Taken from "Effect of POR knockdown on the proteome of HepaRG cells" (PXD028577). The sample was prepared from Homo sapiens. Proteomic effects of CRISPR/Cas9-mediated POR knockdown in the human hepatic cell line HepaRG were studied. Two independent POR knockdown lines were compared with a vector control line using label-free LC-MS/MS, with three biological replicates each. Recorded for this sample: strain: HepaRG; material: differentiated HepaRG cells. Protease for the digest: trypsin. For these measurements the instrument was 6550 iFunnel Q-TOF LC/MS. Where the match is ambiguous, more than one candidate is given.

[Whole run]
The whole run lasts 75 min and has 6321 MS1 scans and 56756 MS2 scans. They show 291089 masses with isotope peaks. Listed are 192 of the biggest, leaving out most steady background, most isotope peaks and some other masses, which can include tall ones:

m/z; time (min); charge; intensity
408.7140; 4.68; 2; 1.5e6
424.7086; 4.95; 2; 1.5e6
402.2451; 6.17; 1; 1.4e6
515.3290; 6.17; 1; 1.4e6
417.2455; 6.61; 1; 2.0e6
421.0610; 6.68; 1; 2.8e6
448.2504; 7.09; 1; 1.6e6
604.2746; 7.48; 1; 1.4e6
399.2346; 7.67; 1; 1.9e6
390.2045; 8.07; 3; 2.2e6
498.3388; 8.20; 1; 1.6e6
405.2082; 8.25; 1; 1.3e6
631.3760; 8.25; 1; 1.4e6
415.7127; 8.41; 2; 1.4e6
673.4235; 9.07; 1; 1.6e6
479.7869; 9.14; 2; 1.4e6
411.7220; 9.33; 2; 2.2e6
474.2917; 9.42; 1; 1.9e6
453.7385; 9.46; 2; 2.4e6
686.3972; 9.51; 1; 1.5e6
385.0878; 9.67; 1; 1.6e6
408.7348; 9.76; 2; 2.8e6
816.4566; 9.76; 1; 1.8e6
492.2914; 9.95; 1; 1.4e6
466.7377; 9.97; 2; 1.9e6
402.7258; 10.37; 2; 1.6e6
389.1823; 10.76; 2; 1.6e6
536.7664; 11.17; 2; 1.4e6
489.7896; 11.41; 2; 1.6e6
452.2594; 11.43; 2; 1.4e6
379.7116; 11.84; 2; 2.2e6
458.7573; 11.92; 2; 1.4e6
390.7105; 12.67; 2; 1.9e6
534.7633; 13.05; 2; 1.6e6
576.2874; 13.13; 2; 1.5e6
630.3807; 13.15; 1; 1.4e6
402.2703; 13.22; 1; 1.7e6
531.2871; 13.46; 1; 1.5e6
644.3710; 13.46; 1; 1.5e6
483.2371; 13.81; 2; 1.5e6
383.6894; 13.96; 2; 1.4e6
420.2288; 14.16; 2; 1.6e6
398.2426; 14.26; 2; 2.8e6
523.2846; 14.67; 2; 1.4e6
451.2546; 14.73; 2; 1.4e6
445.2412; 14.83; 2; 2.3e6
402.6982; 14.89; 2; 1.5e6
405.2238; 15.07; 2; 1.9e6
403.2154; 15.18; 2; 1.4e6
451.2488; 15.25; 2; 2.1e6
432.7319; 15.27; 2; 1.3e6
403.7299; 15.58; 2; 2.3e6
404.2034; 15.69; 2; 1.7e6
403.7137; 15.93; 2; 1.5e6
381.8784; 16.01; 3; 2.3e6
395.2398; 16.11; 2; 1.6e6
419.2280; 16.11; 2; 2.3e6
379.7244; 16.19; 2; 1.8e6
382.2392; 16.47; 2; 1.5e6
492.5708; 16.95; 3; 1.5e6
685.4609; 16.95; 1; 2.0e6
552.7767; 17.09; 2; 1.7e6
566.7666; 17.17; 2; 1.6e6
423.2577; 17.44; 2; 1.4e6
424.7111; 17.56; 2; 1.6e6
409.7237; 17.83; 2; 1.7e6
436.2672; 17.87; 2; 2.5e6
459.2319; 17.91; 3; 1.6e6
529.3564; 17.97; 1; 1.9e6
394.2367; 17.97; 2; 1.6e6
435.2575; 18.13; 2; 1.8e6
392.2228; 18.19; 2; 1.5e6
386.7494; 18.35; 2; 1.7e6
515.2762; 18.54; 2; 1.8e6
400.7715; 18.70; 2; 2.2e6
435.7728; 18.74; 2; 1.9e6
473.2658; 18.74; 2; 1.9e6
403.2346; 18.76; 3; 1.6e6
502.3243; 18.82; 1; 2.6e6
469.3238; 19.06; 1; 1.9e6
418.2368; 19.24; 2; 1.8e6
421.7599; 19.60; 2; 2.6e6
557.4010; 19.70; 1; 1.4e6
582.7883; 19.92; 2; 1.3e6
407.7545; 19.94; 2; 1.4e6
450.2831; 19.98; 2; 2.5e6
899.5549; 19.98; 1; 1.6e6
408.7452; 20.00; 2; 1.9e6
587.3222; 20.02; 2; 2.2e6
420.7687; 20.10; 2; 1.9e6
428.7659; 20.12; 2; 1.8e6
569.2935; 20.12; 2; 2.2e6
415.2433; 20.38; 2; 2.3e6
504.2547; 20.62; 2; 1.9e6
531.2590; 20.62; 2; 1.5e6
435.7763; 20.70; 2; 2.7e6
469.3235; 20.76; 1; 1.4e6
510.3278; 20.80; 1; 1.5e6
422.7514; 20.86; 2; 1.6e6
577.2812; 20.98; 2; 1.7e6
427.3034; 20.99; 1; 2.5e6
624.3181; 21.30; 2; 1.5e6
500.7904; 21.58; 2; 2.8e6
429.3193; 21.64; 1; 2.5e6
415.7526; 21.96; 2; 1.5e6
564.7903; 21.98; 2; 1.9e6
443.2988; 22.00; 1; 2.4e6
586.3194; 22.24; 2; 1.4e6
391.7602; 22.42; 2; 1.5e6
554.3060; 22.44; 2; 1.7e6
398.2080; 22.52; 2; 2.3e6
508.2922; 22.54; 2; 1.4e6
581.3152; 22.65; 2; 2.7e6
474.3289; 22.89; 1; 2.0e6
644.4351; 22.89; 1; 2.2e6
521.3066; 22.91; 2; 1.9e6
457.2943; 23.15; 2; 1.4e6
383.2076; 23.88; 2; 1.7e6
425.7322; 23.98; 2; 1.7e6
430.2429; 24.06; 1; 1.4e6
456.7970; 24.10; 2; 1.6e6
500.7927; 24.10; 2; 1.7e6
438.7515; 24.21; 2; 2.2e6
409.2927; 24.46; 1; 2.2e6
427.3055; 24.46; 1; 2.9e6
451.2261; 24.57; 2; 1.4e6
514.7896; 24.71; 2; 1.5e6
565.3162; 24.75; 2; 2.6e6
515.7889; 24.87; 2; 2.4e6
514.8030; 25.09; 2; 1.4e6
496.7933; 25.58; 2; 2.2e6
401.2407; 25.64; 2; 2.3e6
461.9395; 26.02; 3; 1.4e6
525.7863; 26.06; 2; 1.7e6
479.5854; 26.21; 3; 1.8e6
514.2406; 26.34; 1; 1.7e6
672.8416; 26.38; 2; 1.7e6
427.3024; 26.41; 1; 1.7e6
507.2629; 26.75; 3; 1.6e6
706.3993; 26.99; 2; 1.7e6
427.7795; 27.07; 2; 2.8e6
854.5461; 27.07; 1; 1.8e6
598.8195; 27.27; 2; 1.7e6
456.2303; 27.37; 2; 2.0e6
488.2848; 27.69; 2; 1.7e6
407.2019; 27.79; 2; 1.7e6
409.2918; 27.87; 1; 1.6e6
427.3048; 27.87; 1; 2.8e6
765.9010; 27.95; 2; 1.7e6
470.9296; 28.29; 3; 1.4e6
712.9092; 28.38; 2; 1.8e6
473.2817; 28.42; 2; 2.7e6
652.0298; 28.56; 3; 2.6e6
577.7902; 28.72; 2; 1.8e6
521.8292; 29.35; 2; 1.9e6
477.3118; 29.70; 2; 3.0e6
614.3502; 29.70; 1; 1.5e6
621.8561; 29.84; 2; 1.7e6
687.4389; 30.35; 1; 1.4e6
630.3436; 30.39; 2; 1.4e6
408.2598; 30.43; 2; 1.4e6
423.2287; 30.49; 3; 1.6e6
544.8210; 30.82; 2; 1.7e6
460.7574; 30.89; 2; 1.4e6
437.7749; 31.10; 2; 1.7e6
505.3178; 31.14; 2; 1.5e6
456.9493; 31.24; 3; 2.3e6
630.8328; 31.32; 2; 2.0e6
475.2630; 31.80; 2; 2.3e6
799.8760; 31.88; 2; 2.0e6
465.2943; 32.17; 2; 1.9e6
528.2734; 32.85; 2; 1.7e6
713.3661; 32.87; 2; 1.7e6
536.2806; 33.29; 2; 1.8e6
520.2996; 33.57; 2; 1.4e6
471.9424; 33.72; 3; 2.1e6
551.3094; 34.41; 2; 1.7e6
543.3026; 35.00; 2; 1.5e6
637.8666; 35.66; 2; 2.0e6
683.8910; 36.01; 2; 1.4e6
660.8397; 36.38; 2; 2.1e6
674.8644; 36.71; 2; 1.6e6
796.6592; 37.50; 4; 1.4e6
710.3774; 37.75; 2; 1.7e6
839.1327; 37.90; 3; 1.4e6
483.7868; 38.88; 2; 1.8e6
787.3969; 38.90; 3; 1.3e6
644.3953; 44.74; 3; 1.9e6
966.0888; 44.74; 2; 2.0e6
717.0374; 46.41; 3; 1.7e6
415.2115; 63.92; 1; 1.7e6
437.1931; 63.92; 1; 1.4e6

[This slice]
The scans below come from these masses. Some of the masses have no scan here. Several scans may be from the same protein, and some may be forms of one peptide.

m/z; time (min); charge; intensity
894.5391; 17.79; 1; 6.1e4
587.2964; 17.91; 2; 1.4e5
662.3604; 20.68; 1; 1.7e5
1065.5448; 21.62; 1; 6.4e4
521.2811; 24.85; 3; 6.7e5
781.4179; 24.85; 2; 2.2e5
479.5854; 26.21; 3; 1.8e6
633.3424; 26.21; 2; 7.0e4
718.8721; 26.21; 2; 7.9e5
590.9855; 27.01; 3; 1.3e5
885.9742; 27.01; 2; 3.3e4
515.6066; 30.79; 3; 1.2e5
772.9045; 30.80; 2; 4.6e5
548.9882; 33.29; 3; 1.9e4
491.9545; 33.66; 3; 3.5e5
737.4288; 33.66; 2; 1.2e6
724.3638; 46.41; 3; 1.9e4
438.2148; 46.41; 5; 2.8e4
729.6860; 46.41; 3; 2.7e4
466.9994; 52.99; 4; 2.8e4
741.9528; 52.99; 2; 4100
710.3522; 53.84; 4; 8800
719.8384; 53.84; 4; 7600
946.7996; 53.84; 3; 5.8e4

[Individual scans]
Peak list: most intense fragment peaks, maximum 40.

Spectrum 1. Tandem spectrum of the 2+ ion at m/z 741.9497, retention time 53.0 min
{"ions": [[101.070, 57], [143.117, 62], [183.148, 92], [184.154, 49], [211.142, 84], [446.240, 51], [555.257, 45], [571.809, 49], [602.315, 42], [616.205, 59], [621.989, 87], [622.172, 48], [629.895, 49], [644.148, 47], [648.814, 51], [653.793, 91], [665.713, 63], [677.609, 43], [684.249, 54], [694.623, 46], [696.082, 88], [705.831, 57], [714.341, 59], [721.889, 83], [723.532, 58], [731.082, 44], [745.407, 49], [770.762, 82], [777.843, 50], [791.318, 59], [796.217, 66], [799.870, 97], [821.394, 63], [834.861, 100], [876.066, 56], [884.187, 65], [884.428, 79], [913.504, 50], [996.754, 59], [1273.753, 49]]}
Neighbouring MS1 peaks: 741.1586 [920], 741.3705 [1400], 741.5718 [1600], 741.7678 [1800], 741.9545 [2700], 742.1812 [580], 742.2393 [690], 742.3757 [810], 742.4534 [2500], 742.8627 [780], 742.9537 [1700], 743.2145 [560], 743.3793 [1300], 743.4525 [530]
Peptide candidates: no confident match

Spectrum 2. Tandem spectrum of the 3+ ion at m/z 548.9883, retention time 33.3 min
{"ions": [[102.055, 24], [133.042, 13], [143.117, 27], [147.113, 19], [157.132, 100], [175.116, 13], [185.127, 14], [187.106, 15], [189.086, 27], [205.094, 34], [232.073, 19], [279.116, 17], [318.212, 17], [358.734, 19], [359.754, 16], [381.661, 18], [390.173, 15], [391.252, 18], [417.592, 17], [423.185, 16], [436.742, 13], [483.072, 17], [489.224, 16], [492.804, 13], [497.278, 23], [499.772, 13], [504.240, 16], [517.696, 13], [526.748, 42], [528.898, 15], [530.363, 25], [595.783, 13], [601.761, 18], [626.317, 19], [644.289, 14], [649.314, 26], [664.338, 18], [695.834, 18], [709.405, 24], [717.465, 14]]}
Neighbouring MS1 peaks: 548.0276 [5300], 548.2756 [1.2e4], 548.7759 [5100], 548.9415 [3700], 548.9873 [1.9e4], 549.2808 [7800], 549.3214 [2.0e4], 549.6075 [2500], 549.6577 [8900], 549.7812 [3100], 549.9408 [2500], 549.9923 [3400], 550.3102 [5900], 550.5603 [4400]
Peptide candidates:
1. AISESGVALTSVLVKK[Carbamyl] [doubtful, 25%]
2. AISESGVALTSVLVK[Carbamyl]K [doubtful, 15%]
These differ only in where the modification sits.
Annotated peaks, taking the likeliest candidate:
ion	m/z
imm E	102.055
a2	157.132
b2	185.127
y2	318.212
y6^2	358.734
y9-NH3^2	492.804
y4	530.363
b7-H2O	626.317

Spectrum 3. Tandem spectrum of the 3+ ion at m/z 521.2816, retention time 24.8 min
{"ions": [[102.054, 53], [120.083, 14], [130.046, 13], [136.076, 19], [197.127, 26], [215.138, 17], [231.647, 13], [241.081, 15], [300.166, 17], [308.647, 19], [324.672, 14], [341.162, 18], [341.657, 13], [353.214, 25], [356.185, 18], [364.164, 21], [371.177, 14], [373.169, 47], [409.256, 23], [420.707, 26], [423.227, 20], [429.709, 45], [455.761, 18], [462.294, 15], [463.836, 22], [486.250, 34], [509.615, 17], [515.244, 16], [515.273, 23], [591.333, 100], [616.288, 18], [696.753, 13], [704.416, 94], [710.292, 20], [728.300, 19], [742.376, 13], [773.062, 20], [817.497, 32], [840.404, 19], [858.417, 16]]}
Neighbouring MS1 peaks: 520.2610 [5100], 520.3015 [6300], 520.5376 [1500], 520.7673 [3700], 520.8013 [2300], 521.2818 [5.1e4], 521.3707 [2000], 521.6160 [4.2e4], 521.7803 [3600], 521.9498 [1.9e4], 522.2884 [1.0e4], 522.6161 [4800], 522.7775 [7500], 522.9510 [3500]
Peptide candidates:
1. QKTEEELLETTLK [fairly confident, 90%]
Annotated peaks:
ion	m/z
imm E	102.054
TL-H2O internal	197.127
TL internal	215.138
y4^2	231.647
b5^2	308.647
b6-H2O^2	364.164
b6^2	373.169
y7^2	409.256
b7-H2O^2	420.707
b7^2	429.709
y4	462.294
b8^2	486.250
precursor-H2O^3	515.273
y5	591.333
b5	616.288
y6	704.416
b6-NH3	728.300
y7	817.497
b7-H2O	840.404
b7	858.417

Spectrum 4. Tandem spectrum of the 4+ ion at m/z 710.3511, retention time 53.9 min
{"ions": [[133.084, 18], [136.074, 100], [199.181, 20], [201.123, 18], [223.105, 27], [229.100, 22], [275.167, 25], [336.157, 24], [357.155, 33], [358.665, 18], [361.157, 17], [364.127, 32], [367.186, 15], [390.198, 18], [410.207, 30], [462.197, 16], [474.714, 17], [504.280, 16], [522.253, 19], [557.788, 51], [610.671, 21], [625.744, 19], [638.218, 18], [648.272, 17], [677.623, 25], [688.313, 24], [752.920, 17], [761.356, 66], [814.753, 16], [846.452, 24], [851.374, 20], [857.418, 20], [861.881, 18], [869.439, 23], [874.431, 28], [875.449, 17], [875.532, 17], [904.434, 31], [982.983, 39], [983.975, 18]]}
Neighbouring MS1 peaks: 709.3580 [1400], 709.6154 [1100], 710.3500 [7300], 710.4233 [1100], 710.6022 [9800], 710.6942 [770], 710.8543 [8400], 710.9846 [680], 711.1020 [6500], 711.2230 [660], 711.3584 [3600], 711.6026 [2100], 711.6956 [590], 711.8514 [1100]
Peptide candidates:
1. QEFGWLIPMQLMSYPLSEGQLDQK [fairly confident, 90%]
Annotated peaks:
ion	m/z
imm Y	136.074
LS internal	201.123
PM internal	229.100
y2	275.167
PMQ internal	357.155
y3	390.198
b4	462.197
y10^2	557.788
b5	648.272
PMQLMS internal	688.313
b6	761.356
a7	846.452
b7-NH3	857.418
b7	874.431
y8	904.434
y17^2	982.983

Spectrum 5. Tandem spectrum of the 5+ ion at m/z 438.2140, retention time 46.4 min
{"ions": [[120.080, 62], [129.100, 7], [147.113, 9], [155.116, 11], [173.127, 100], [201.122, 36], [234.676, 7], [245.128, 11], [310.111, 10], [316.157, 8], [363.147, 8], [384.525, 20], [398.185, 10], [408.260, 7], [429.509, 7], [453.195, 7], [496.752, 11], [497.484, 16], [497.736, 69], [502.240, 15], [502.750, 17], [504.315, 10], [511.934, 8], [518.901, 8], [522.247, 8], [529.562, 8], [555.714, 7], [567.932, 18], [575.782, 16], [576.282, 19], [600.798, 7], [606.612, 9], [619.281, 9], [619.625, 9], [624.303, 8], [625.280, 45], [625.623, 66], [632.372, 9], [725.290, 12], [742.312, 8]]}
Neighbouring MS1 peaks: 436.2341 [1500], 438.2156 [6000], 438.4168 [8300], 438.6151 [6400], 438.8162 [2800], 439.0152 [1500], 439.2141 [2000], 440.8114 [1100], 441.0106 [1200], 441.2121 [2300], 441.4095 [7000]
Peptide candidates: unknown

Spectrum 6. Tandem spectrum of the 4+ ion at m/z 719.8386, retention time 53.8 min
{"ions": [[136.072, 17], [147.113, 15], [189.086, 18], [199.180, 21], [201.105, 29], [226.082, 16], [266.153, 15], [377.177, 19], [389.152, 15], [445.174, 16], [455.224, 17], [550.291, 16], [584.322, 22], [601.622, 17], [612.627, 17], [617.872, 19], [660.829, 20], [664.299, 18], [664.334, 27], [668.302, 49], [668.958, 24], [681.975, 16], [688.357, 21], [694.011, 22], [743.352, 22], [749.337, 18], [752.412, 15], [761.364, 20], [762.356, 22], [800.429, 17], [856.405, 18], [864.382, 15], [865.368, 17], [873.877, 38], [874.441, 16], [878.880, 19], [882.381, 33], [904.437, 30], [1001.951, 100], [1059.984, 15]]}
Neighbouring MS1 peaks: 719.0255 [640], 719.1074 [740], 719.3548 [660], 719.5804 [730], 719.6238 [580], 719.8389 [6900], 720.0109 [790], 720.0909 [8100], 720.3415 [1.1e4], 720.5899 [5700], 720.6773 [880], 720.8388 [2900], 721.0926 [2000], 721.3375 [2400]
Peptide candidates:
1. QEFGWLIPMQLMSYPLSEGQLDQK plus a calcium ion in place of two protons (+37.947 Da), site not determined [tentative, 40%]
Annotated peaks:
ion	m/z
y1	147.113
a3	377.177
b4-NH3	445.174
y6	688.357
b6-H2O	743.352
b6	761.364
b7	874.441
y17^2	1001.951

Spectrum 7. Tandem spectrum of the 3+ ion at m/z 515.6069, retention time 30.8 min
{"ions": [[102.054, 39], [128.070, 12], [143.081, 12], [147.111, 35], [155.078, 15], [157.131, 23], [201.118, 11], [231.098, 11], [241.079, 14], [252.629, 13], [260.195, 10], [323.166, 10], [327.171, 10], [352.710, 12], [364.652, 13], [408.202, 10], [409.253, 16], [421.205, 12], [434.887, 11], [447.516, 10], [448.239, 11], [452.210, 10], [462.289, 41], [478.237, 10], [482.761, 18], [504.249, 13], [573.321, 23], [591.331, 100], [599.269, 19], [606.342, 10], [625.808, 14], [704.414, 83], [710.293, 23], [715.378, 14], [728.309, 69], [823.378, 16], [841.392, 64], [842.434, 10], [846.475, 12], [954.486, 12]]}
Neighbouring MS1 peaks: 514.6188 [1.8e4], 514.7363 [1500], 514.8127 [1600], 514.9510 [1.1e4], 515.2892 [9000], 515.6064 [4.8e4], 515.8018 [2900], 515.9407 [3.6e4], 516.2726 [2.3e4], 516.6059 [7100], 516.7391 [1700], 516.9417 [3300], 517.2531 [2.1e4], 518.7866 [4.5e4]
Against scan 3, this peptide measures about 17.02 Da lighter. Recurring here: scan 3's y4, y5, y6 and y7^2. Shifted by that mass, divided by the ion's charge: that scan's b5 to 599.269, b6^2 to 364.652, b7 to 841.392, b7^2 to 421.205.
Peptide candidates:
1. [Gln->pyro-Glu]-QKTEEELLETTLK [confident, 99%]
Annotated peaks:
ion	m/z
imm E	102.054
y1	147.111
TE internal	231.098
y2	260.195
b3-H2O	323.166
y6^2	352.710
b6^2	364.652
y7^2	409.253
b7^2	421.205
b4-H2O	452.210
y4	462.289
y5-H2O	573.321
y5	591.331
b5	599.269
y6	704.414
b6-H2O	710.293
b6	728.309
b7-H2O	823.378
b7	841.392
b8	954.486

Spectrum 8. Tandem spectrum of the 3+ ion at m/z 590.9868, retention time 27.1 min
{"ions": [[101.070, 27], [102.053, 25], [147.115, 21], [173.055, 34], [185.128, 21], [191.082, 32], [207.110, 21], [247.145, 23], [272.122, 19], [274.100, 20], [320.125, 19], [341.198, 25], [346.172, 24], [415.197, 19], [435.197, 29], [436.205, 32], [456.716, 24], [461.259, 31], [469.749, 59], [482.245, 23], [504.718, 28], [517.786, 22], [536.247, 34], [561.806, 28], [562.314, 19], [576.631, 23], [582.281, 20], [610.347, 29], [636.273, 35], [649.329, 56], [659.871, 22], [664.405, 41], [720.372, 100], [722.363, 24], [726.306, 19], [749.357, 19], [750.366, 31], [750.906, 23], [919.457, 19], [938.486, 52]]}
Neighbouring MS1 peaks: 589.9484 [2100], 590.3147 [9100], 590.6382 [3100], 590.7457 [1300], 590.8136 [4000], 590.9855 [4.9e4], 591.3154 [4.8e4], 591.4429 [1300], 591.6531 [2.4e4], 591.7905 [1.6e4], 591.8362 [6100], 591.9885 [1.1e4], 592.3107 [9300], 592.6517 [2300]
Peptide candidates:
1. GDVKPLAEQIAITAGC[Carbamidomethyl]K [confident, 99%]
Annotated peaks:
ion	m/z
imm Q	101.070
y1	147.115
b2	173.055
LA internal	185.128
b3	272.122
b7^2	341.198
y4	435.197
b9^2	469.749
b10-NH3^2	517.786
y5	536.247
b11^2	561.806
b6	610.347
y6	649.329
b13-H2O^2	659.871
y7	720.372
b9	938.486

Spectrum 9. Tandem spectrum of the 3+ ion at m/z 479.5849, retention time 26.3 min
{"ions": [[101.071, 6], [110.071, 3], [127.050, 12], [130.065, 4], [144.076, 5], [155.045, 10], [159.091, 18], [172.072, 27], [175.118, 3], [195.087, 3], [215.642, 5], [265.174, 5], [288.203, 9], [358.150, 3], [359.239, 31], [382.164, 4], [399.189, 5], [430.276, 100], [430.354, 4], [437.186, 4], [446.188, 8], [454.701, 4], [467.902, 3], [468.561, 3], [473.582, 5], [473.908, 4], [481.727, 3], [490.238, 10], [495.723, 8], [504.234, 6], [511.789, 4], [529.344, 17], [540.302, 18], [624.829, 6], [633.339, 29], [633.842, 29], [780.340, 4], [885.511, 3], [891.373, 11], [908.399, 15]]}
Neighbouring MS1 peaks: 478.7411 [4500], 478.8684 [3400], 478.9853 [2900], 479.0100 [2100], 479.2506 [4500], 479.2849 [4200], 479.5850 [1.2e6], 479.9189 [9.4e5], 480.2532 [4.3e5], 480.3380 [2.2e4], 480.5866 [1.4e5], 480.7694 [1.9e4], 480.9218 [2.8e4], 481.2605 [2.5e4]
Peptide candidates:
1. GNWGHLDQVAALR [confident, 99%]
Annotated peaks:
ion	m/z
imm Q	101.071
imm H	110.071
a2	144.076
b2-NH3	155.045
imm W	159.091
b2	172.072
y1	175.118
GH internal	195.087
y4^2	215.642
y5^2	265.174
y2	288.203
b3	358.150
y3	359.239
b7-NH3^2	382.164
y4	430.276
b8-NH3^2	446.188
b8^2	454.701
precursor-H2O^3	473.582
precursor-NH3^3	473.908
b9-NH3^2	495.723
b9^2	504.234
y9^2	511.789
y5	529.344
y10^2	540.302
y11-NH3^2	624.829
y11^2	633.339
y11^2+i	633.842
b7	780.340
y8	885.511
b8-NH3	891.373
b8	908.399

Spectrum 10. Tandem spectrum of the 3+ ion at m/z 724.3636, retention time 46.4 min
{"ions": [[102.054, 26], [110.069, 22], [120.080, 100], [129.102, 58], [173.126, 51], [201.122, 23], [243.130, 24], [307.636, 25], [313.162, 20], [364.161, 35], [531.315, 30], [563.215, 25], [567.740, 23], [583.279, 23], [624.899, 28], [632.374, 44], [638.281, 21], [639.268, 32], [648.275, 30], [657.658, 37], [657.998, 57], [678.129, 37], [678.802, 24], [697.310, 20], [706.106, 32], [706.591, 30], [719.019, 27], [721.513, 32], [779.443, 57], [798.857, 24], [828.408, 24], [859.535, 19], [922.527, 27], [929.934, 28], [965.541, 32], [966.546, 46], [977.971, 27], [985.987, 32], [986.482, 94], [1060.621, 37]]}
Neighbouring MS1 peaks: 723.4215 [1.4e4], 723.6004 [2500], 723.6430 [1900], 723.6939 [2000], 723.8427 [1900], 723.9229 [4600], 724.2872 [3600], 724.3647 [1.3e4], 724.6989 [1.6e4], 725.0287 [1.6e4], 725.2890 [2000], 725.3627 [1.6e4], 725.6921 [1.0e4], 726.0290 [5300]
Peptide candidates:
1. TVIGDHGDELFSVFGAPFLK + a sodium ion in place of a proton (+21.982 Da) (site open) [tentative, 40%]
Annotated peaks:
ion	m/z
imm E	102.054
imm H	110.069
imm F	120.080
y1-H2O	129.102
a2	173.126
b2	201.122
y6	632.374
b12-H2O^2	638.281
y18^3	657.658
y18^3+i	657.998
y7	779.443
b15^2	798.857
y9	965.541
y18^2	985.987

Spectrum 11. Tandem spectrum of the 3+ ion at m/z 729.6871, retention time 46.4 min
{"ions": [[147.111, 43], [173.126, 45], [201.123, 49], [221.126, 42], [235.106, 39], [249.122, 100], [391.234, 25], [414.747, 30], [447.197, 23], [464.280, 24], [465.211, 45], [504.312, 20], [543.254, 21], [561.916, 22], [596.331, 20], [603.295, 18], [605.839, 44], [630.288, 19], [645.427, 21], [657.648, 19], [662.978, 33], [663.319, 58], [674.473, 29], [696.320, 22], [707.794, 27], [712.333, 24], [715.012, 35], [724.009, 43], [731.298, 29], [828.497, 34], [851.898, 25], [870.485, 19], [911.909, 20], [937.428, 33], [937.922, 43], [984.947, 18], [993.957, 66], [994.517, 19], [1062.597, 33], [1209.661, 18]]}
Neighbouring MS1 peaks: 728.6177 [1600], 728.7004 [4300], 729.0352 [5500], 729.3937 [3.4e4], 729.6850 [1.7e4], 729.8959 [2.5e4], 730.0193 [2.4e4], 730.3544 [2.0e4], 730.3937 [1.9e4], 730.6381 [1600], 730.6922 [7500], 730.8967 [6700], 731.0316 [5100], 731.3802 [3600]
Peptide candidates:
1. TVIGDHGDELFSVFGAPFLK and a potassium ion in place of a proton (+37.956 Da), position not fixed by the fragments [doubtful, 30%]
Annotated peaks:
ion	m/z
y1	147.111
a2	173.126
b2	201.123
y4	504.312
y18^3	662.978
y18^3+i	663.319
precursor-NH3^3	724.009
y17^2	937.428
y17^2+i	937.922
y18-H2O^2	984.947
y18^2	993.957

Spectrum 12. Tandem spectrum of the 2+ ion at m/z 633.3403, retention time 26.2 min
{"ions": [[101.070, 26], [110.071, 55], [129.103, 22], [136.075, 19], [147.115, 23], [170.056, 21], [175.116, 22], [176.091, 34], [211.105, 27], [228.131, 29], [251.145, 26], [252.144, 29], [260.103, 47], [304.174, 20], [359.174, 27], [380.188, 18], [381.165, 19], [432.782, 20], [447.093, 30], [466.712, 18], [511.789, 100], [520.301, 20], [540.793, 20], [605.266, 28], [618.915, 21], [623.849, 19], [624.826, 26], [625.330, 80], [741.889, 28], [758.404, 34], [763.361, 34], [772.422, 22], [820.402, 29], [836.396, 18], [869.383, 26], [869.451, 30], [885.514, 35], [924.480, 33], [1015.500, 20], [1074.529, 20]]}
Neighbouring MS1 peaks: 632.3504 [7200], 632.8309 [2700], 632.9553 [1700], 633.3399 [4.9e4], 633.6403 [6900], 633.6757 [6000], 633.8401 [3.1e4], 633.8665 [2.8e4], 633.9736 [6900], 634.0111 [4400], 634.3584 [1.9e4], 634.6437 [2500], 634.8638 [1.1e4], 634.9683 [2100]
Relative to scan 9, this peptide measures about 171.07 Da lighter. The two peak together, so the shorter may have broken off the longer in the ion source. Shared peaks include that scan's y1, y8 and y9^2.
Peptide candidates:
1. WGHLDQVAALR [confident, 99%]
Annotated peaks:
ion	m/z
imm Q	101.070
imm H	110.071
y1	175.116
b3	381.165
y9^2	511.789
precursor-NH3^2	624.826
y7	772.422
b7	836.396
y8	885.514
b10-NH3	1074.529

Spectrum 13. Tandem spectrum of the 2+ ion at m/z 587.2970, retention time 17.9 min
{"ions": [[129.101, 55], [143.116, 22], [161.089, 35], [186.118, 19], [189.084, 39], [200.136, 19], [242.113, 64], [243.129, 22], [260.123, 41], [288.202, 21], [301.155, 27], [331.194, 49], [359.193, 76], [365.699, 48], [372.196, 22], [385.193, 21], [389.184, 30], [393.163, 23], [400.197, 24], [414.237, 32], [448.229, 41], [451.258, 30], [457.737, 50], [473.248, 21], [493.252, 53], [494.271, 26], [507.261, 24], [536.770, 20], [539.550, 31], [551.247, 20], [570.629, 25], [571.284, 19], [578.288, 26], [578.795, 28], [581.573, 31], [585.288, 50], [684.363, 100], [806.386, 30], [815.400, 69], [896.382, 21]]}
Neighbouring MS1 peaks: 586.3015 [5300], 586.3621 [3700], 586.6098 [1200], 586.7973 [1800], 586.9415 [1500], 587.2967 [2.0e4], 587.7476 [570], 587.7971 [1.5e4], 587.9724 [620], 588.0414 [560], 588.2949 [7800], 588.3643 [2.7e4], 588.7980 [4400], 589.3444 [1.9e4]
Peptide candidates:
1. TSAVMVHC[Carbamidomethyl]LR [confident, 99%]
Annotated peaks:
ion	m/z
b2	189.084
b3-H2O	242.113
b3	260.123
y2	288.202
a4	331.194
b4	359.193
SAVM internal	389.184
y3	448.229
y7^2	457.737
y8^2	493.252
y9^2	536.770
b6-H2O	571.284
precursor-H2O^2	578.288
precursor-H2O^2+i	578.795
y4	585.288
y5	684.363
y6	815.400

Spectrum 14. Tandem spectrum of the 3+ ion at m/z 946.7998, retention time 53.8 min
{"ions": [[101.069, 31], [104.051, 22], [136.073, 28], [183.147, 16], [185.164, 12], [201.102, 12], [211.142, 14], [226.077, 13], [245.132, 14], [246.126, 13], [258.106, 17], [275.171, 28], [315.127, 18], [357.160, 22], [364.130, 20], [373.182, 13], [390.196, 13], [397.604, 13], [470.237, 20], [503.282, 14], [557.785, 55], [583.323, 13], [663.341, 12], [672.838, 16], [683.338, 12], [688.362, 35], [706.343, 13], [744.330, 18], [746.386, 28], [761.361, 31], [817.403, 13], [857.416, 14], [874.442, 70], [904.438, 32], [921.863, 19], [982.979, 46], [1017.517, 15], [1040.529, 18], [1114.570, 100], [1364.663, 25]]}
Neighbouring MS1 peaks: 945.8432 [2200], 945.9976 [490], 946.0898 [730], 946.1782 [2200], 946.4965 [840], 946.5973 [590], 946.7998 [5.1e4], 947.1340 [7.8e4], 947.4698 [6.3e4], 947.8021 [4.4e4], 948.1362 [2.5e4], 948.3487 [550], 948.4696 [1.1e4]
The same neutral mass as scan 4, at another charge and at about the same time. Recurring here: that scan's b6, b7, y2, y3, y8, y10^2 and y17^2.
Peptide candidates:
1. QEFGWLIPMQLMSYPLSEGQLDQK [confident, 99%]
Annotated peaks:
ion	m/z
a1	101.069
imm M	104.051
imm Y	136.073
IP-CO internal	183.147
IP internal	211.142
LM internal	245.132
b2	258.106
y2	275.171
EGQ internal	315.127
PMQ internal	357.160
y3	390.196
y4	503.282
y10^2	557.785
y6	688.362
b6-NH3	744.330
b6	761.361
y7	817.403
b7-NH3	857.416
b7	874.442
y8	904.438
y17^2	982.979
y9	1017.517
y10	1114.570
y12	1364.663

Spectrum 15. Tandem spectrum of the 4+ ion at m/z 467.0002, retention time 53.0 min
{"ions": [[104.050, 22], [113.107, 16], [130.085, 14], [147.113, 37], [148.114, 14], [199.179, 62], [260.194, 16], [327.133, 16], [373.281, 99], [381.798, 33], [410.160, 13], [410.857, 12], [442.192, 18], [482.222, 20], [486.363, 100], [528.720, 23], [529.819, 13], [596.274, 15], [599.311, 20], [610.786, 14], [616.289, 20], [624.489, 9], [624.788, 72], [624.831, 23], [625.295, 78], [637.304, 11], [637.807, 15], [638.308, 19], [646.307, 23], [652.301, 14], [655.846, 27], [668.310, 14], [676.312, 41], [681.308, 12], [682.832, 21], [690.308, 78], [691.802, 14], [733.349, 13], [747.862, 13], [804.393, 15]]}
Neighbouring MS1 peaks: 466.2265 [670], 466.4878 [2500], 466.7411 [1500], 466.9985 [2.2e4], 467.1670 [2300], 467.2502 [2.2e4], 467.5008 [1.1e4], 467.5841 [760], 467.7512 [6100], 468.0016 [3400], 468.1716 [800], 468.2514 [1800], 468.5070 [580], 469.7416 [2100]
Peptide candidates:
1. ESQPLLGTVIDGMLLLK + a calcium ion in place of two protons (+37.947 Da) (site open) [tentative, 40%]
Annotated peaks:
ion	m/z
imm M	104.050
y1-NH3	130.085
y1	147.113
y2	260.194
b3-H2O	327.133
y3	373.281
b4	442.192
y4	486.363
y11^2	599.311
y12^2	655.846

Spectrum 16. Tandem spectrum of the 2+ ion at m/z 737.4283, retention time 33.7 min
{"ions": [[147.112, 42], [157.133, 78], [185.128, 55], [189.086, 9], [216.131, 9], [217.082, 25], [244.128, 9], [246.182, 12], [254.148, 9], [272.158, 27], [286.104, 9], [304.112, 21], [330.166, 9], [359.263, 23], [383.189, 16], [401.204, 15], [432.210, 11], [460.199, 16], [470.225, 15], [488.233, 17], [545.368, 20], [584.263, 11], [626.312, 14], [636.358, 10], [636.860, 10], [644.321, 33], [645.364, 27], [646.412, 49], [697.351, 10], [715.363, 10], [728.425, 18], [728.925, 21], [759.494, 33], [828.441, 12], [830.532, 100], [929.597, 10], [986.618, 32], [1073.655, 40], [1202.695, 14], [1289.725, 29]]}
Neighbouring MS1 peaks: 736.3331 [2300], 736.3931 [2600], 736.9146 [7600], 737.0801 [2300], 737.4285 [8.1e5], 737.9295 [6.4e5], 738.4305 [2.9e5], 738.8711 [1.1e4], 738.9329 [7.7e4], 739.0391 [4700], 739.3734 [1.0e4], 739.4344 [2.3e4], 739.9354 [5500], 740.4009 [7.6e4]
Peptide candidates:
1. AISESGVALTSVLVK [confident, 99%]
Annotated peaks:
ion	m/z
y1	147.112
a2	157.133
b2	185.128
TS internal	189.086
SE internal	217.082
SGV internal	244.128
y2	246.182
b3-H2O	254.148
b3	272.158
SES-H2O internal	286.104
SES internal	304.112
ISE internal	330.166
y3	359.263
b4-H2O	383.189
b4	401.204
b5-H2O	470.225
b5	488.233
y5	545.368
b7-H2O	626.312
y13-H2O^2	636.358
y13-NH3^2	636.860
b7	644.321
y13^2	645.364
y6	646.412
b8-H2O	697.351
b8	715.363
precursor-H2O^2	728.425
precursor-H2O^2+i	728.925
y7	759.494
b9	828.441
y8	830.532
y9	929.597
y10	986.618
y11	1073.655
y12	1202.695
y13	1289.725

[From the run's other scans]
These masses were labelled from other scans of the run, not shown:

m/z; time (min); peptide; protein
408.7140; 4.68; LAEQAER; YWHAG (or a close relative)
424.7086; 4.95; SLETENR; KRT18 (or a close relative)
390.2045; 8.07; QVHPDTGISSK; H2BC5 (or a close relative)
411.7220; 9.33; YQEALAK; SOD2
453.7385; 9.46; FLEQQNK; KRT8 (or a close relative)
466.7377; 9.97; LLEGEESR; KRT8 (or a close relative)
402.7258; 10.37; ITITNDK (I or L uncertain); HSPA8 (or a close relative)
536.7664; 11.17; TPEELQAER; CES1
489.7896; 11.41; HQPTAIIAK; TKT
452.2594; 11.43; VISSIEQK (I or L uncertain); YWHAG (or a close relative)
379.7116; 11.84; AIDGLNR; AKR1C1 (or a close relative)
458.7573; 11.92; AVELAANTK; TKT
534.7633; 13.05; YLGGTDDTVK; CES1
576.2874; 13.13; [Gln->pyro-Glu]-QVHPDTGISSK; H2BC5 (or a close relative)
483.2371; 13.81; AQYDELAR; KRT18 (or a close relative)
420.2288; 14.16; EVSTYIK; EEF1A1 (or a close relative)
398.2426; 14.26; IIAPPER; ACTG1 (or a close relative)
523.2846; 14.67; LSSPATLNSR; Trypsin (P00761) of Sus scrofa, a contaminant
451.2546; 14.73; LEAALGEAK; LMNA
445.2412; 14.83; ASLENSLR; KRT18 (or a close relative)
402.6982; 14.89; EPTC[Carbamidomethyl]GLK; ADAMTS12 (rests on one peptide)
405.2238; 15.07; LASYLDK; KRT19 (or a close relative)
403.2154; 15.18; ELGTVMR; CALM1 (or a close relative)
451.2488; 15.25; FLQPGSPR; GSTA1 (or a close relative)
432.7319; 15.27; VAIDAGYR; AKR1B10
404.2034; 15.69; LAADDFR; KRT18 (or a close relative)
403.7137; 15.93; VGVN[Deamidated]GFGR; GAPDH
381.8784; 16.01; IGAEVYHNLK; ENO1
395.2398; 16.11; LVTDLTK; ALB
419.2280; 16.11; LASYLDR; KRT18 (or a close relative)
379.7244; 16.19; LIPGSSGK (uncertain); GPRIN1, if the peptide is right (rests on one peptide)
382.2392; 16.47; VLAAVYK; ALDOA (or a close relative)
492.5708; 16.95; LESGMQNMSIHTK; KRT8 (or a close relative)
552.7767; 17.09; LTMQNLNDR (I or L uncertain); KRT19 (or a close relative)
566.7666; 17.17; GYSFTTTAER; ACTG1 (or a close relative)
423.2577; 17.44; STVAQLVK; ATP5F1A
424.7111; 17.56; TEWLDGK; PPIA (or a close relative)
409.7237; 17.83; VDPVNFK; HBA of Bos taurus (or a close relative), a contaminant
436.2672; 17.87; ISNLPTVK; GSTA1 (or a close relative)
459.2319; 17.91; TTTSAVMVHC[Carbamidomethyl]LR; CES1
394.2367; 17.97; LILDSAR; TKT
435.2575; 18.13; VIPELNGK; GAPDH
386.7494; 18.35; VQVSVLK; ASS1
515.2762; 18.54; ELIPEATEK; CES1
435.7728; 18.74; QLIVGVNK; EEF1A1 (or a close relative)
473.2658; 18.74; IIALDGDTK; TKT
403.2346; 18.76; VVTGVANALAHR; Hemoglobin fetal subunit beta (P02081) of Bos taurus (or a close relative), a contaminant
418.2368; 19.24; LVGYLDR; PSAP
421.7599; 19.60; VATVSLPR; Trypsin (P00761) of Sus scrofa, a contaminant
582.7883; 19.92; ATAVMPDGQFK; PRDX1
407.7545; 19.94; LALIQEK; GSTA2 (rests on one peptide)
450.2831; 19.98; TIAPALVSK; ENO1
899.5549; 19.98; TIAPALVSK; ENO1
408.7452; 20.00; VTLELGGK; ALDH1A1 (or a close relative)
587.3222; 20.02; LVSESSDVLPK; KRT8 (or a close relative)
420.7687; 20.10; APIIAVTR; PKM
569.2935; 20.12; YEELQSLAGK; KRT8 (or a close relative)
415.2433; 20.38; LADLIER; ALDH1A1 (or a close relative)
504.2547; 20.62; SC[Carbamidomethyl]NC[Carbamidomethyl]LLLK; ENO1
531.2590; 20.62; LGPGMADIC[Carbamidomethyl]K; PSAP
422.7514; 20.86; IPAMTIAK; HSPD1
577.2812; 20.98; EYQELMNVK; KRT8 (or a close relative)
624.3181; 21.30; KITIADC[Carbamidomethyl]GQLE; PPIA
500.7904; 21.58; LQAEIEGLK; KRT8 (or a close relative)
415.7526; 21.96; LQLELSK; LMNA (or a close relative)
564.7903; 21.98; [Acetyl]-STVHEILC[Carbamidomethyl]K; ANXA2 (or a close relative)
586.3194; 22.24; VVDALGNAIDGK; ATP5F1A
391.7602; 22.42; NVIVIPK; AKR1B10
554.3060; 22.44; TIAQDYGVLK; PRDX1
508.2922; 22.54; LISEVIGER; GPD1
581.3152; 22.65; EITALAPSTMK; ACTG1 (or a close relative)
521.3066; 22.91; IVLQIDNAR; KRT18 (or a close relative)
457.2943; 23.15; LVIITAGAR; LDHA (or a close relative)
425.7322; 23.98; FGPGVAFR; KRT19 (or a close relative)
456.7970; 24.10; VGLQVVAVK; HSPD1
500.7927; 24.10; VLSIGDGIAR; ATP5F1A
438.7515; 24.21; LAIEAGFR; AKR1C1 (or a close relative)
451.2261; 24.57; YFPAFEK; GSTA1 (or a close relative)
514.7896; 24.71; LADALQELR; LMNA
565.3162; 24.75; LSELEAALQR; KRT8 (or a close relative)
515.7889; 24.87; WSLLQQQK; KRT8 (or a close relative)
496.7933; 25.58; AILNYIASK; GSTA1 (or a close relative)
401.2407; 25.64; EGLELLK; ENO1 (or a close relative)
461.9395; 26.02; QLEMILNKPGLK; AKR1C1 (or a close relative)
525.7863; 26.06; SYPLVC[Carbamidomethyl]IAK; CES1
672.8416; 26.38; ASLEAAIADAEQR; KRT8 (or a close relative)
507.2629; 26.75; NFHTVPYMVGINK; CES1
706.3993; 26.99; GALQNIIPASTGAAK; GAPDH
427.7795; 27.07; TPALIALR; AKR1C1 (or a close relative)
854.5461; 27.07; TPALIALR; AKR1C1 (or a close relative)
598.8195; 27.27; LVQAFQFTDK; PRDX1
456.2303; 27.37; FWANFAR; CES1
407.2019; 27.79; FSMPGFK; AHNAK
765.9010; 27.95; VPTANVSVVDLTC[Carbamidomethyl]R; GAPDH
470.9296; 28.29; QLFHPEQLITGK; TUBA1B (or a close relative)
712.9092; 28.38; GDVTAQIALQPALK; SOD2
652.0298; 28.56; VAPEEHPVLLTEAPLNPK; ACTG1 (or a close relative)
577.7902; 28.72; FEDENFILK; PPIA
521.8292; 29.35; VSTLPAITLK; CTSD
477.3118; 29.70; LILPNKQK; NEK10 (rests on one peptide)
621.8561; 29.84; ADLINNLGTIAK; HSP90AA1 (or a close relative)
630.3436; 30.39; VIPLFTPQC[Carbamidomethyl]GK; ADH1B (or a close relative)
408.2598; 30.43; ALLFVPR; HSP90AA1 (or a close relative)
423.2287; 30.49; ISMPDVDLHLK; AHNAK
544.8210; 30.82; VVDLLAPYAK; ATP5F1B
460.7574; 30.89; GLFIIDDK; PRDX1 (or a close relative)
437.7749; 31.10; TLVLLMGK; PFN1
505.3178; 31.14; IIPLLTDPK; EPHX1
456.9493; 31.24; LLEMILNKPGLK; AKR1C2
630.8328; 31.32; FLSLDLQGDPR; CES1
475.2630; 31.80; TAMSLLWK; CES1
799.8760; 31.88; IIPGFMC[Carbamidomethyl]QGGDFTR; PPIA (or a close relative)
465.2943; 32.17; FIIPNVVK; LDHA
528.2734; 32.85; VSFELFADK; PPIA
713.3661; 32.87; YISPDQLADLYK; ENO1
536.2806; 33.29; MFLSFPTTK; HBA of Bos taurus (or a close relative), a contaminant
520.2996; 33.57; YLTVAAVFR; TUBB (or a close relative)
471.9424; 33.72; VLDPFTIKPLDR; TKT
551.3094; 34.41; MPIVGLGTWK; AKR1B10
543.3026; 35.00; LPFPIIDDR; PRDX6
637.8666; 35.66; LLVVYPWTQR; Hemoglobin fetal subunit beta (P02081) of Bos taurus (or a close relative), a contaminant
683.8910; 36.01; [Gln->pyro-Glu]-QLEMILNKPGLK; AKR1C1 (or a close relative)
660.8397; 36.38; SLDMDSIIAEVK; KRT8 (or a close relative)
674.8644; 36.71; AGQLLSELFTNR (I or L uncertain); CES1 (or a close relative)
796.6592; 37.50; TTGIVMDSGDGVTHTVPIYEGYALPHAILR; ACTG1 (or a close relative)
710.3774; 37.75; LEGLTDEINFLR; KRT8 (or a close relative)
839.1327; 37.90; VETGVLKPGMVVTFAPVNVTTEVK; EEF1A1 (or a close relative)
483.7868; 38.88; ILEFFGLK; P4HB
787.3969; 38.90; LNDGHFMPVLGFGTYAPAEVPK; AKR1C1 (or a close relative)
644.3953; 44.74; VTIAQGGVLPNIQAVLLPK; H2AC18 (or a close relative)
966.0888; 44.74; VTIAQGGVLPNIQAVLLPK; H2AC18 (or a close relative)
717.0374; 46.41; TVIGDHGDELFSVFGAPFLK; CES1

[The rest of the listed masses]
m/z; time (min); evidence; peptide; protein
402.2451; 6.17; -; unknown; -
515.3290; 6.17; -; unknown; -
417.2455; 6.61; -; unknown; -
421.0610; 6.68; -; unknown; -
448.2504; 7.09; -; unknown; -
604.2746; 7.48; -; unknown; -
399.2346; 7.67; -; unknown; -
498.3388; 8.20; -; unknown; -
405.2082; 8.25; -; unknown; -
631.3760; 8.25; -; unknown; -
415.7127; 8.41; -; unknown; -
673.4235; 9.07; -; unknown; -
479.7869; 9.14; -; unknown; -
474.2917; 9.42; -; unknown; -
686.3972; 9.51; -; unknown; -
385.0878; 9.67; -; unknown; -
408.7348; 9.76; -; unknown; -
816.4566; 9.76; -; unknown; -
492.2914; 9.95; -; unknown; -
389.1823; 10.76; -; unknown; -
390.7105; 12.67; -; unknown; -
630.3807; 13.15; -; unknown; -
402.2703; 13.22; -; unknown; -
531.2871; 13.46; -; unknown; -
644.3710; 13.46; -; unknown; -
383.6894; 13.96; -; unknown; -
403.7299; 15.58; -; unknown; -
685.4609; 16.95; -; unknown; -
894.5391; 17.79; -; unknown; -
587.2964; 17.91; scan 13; TSAVMVHC[Carbamidomethyl]LR; CES1
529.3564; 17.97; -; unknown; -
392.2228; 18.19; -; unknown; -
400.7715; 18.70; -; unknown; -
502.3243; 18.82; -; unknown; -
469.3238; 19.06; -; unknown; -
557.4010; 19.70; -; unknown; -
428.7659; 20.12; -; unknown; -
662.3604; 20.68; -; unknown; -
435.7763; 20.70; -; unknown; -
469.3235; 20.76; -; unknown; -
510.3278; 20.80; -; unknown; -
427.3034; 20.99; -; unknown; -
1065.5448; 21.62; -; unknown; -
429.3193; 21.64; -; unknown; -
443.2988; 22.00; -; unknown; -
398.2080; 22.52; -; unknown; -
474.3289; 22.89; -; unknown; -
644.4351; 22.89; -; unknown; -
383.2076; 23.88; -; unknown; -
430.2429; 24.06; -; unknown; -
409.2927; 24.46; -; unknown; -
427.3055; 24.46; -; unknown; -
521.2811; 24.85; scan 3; QKTEEELLETTLK; CES1
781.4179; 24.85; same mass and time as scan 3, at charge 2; QKTEEELLETTLK; CES1
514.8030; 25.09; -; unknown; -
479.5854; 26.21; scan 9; GNWGHLDQVAALR; CES1
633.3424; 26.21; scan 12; WGHLDQVAALR; CES1
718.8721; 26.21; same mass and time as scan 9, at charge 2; GNWGHLDQVAALR; CES1
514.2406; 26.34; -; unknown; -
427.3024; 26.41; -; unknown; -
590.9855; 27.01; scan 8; GDVKPLAEQIAITAGC[Carbamidomethyl]K; CES1
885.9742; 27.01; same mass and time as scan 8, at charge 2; GDVKPLAEQIAITAGC[Carbamidomethyl]K; CES1
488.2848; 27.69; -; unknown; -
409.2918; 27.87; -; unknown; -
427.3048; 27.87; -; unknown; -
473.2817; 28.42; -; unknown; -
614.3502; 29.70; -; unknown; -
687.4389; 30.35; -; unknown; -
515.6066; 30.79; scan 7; [Gln->pyro-Glu]-QKTEEELLETTLK; CES1
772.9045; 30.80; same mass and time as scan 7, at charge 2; [Gln->pyro-Glu]-QKTEEELLETTLK; CES1
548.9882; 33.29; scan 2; AISESGVALTSVLVKK[Carbamyl] (only a guess); CES1 (or a close relative), if the peptide is right
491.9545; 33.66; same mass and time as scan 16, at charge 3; AISESGVALTSVLVK; CES1 (or a close relative)
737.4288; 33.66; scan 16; AISESGVALTSVLVK; CES1 (or a close relative)
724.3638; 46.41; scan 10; TVIGDHGDELFSVFGAPFLK, carrying a sodium ion in place of a proton (+21.982 Da) at an undetermined site (only a guess); CES1, if the peptide is right
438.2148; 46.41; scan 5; unknown; -
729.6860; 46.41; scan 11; TVIGDHGDELFSVFGAPFLK, carrying a potassium ion in place of a proton (+37.956 Da) at an undetermined site (only a guess); CES1, if the peptide is right
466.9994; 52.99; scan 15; ESQPLLGTVIDGMLLLK with a calcium ion in place of two protons (+37.947 Da) (unlocalised) (only a guess); CES1, if the peptide is right
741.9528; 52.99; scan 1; unknown; -
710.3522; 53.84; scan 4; QEFGWLIPMQLMSYPLSEGQLDQK; CES1
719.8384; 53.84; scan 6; QEFGWLIPMQLMSYPLSEGQLDQK with a calcium ion in place of two protons (+37.947 Da); the site is not settled (only a guess); CES1, if the peptide is right
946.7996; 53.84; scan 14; QEFGWLIPMQLMSYPLSEGQLDQK; CES1
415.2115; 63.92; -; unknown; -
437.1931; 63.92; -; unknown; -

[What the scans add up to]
- Scans 3, 4, 7, 8, 9, 12, 13, 14 and 16: 7 peptides of Liver carboxylesterase 1 (CES1, P23141). These scans cover residues 187-199, 243-257, 259-275, 278-300 and 353-376 of its 567 residues. 1 of the peptides could also come from a close relative. Scans 2, 6, 10, 11 and 15 may belong here too.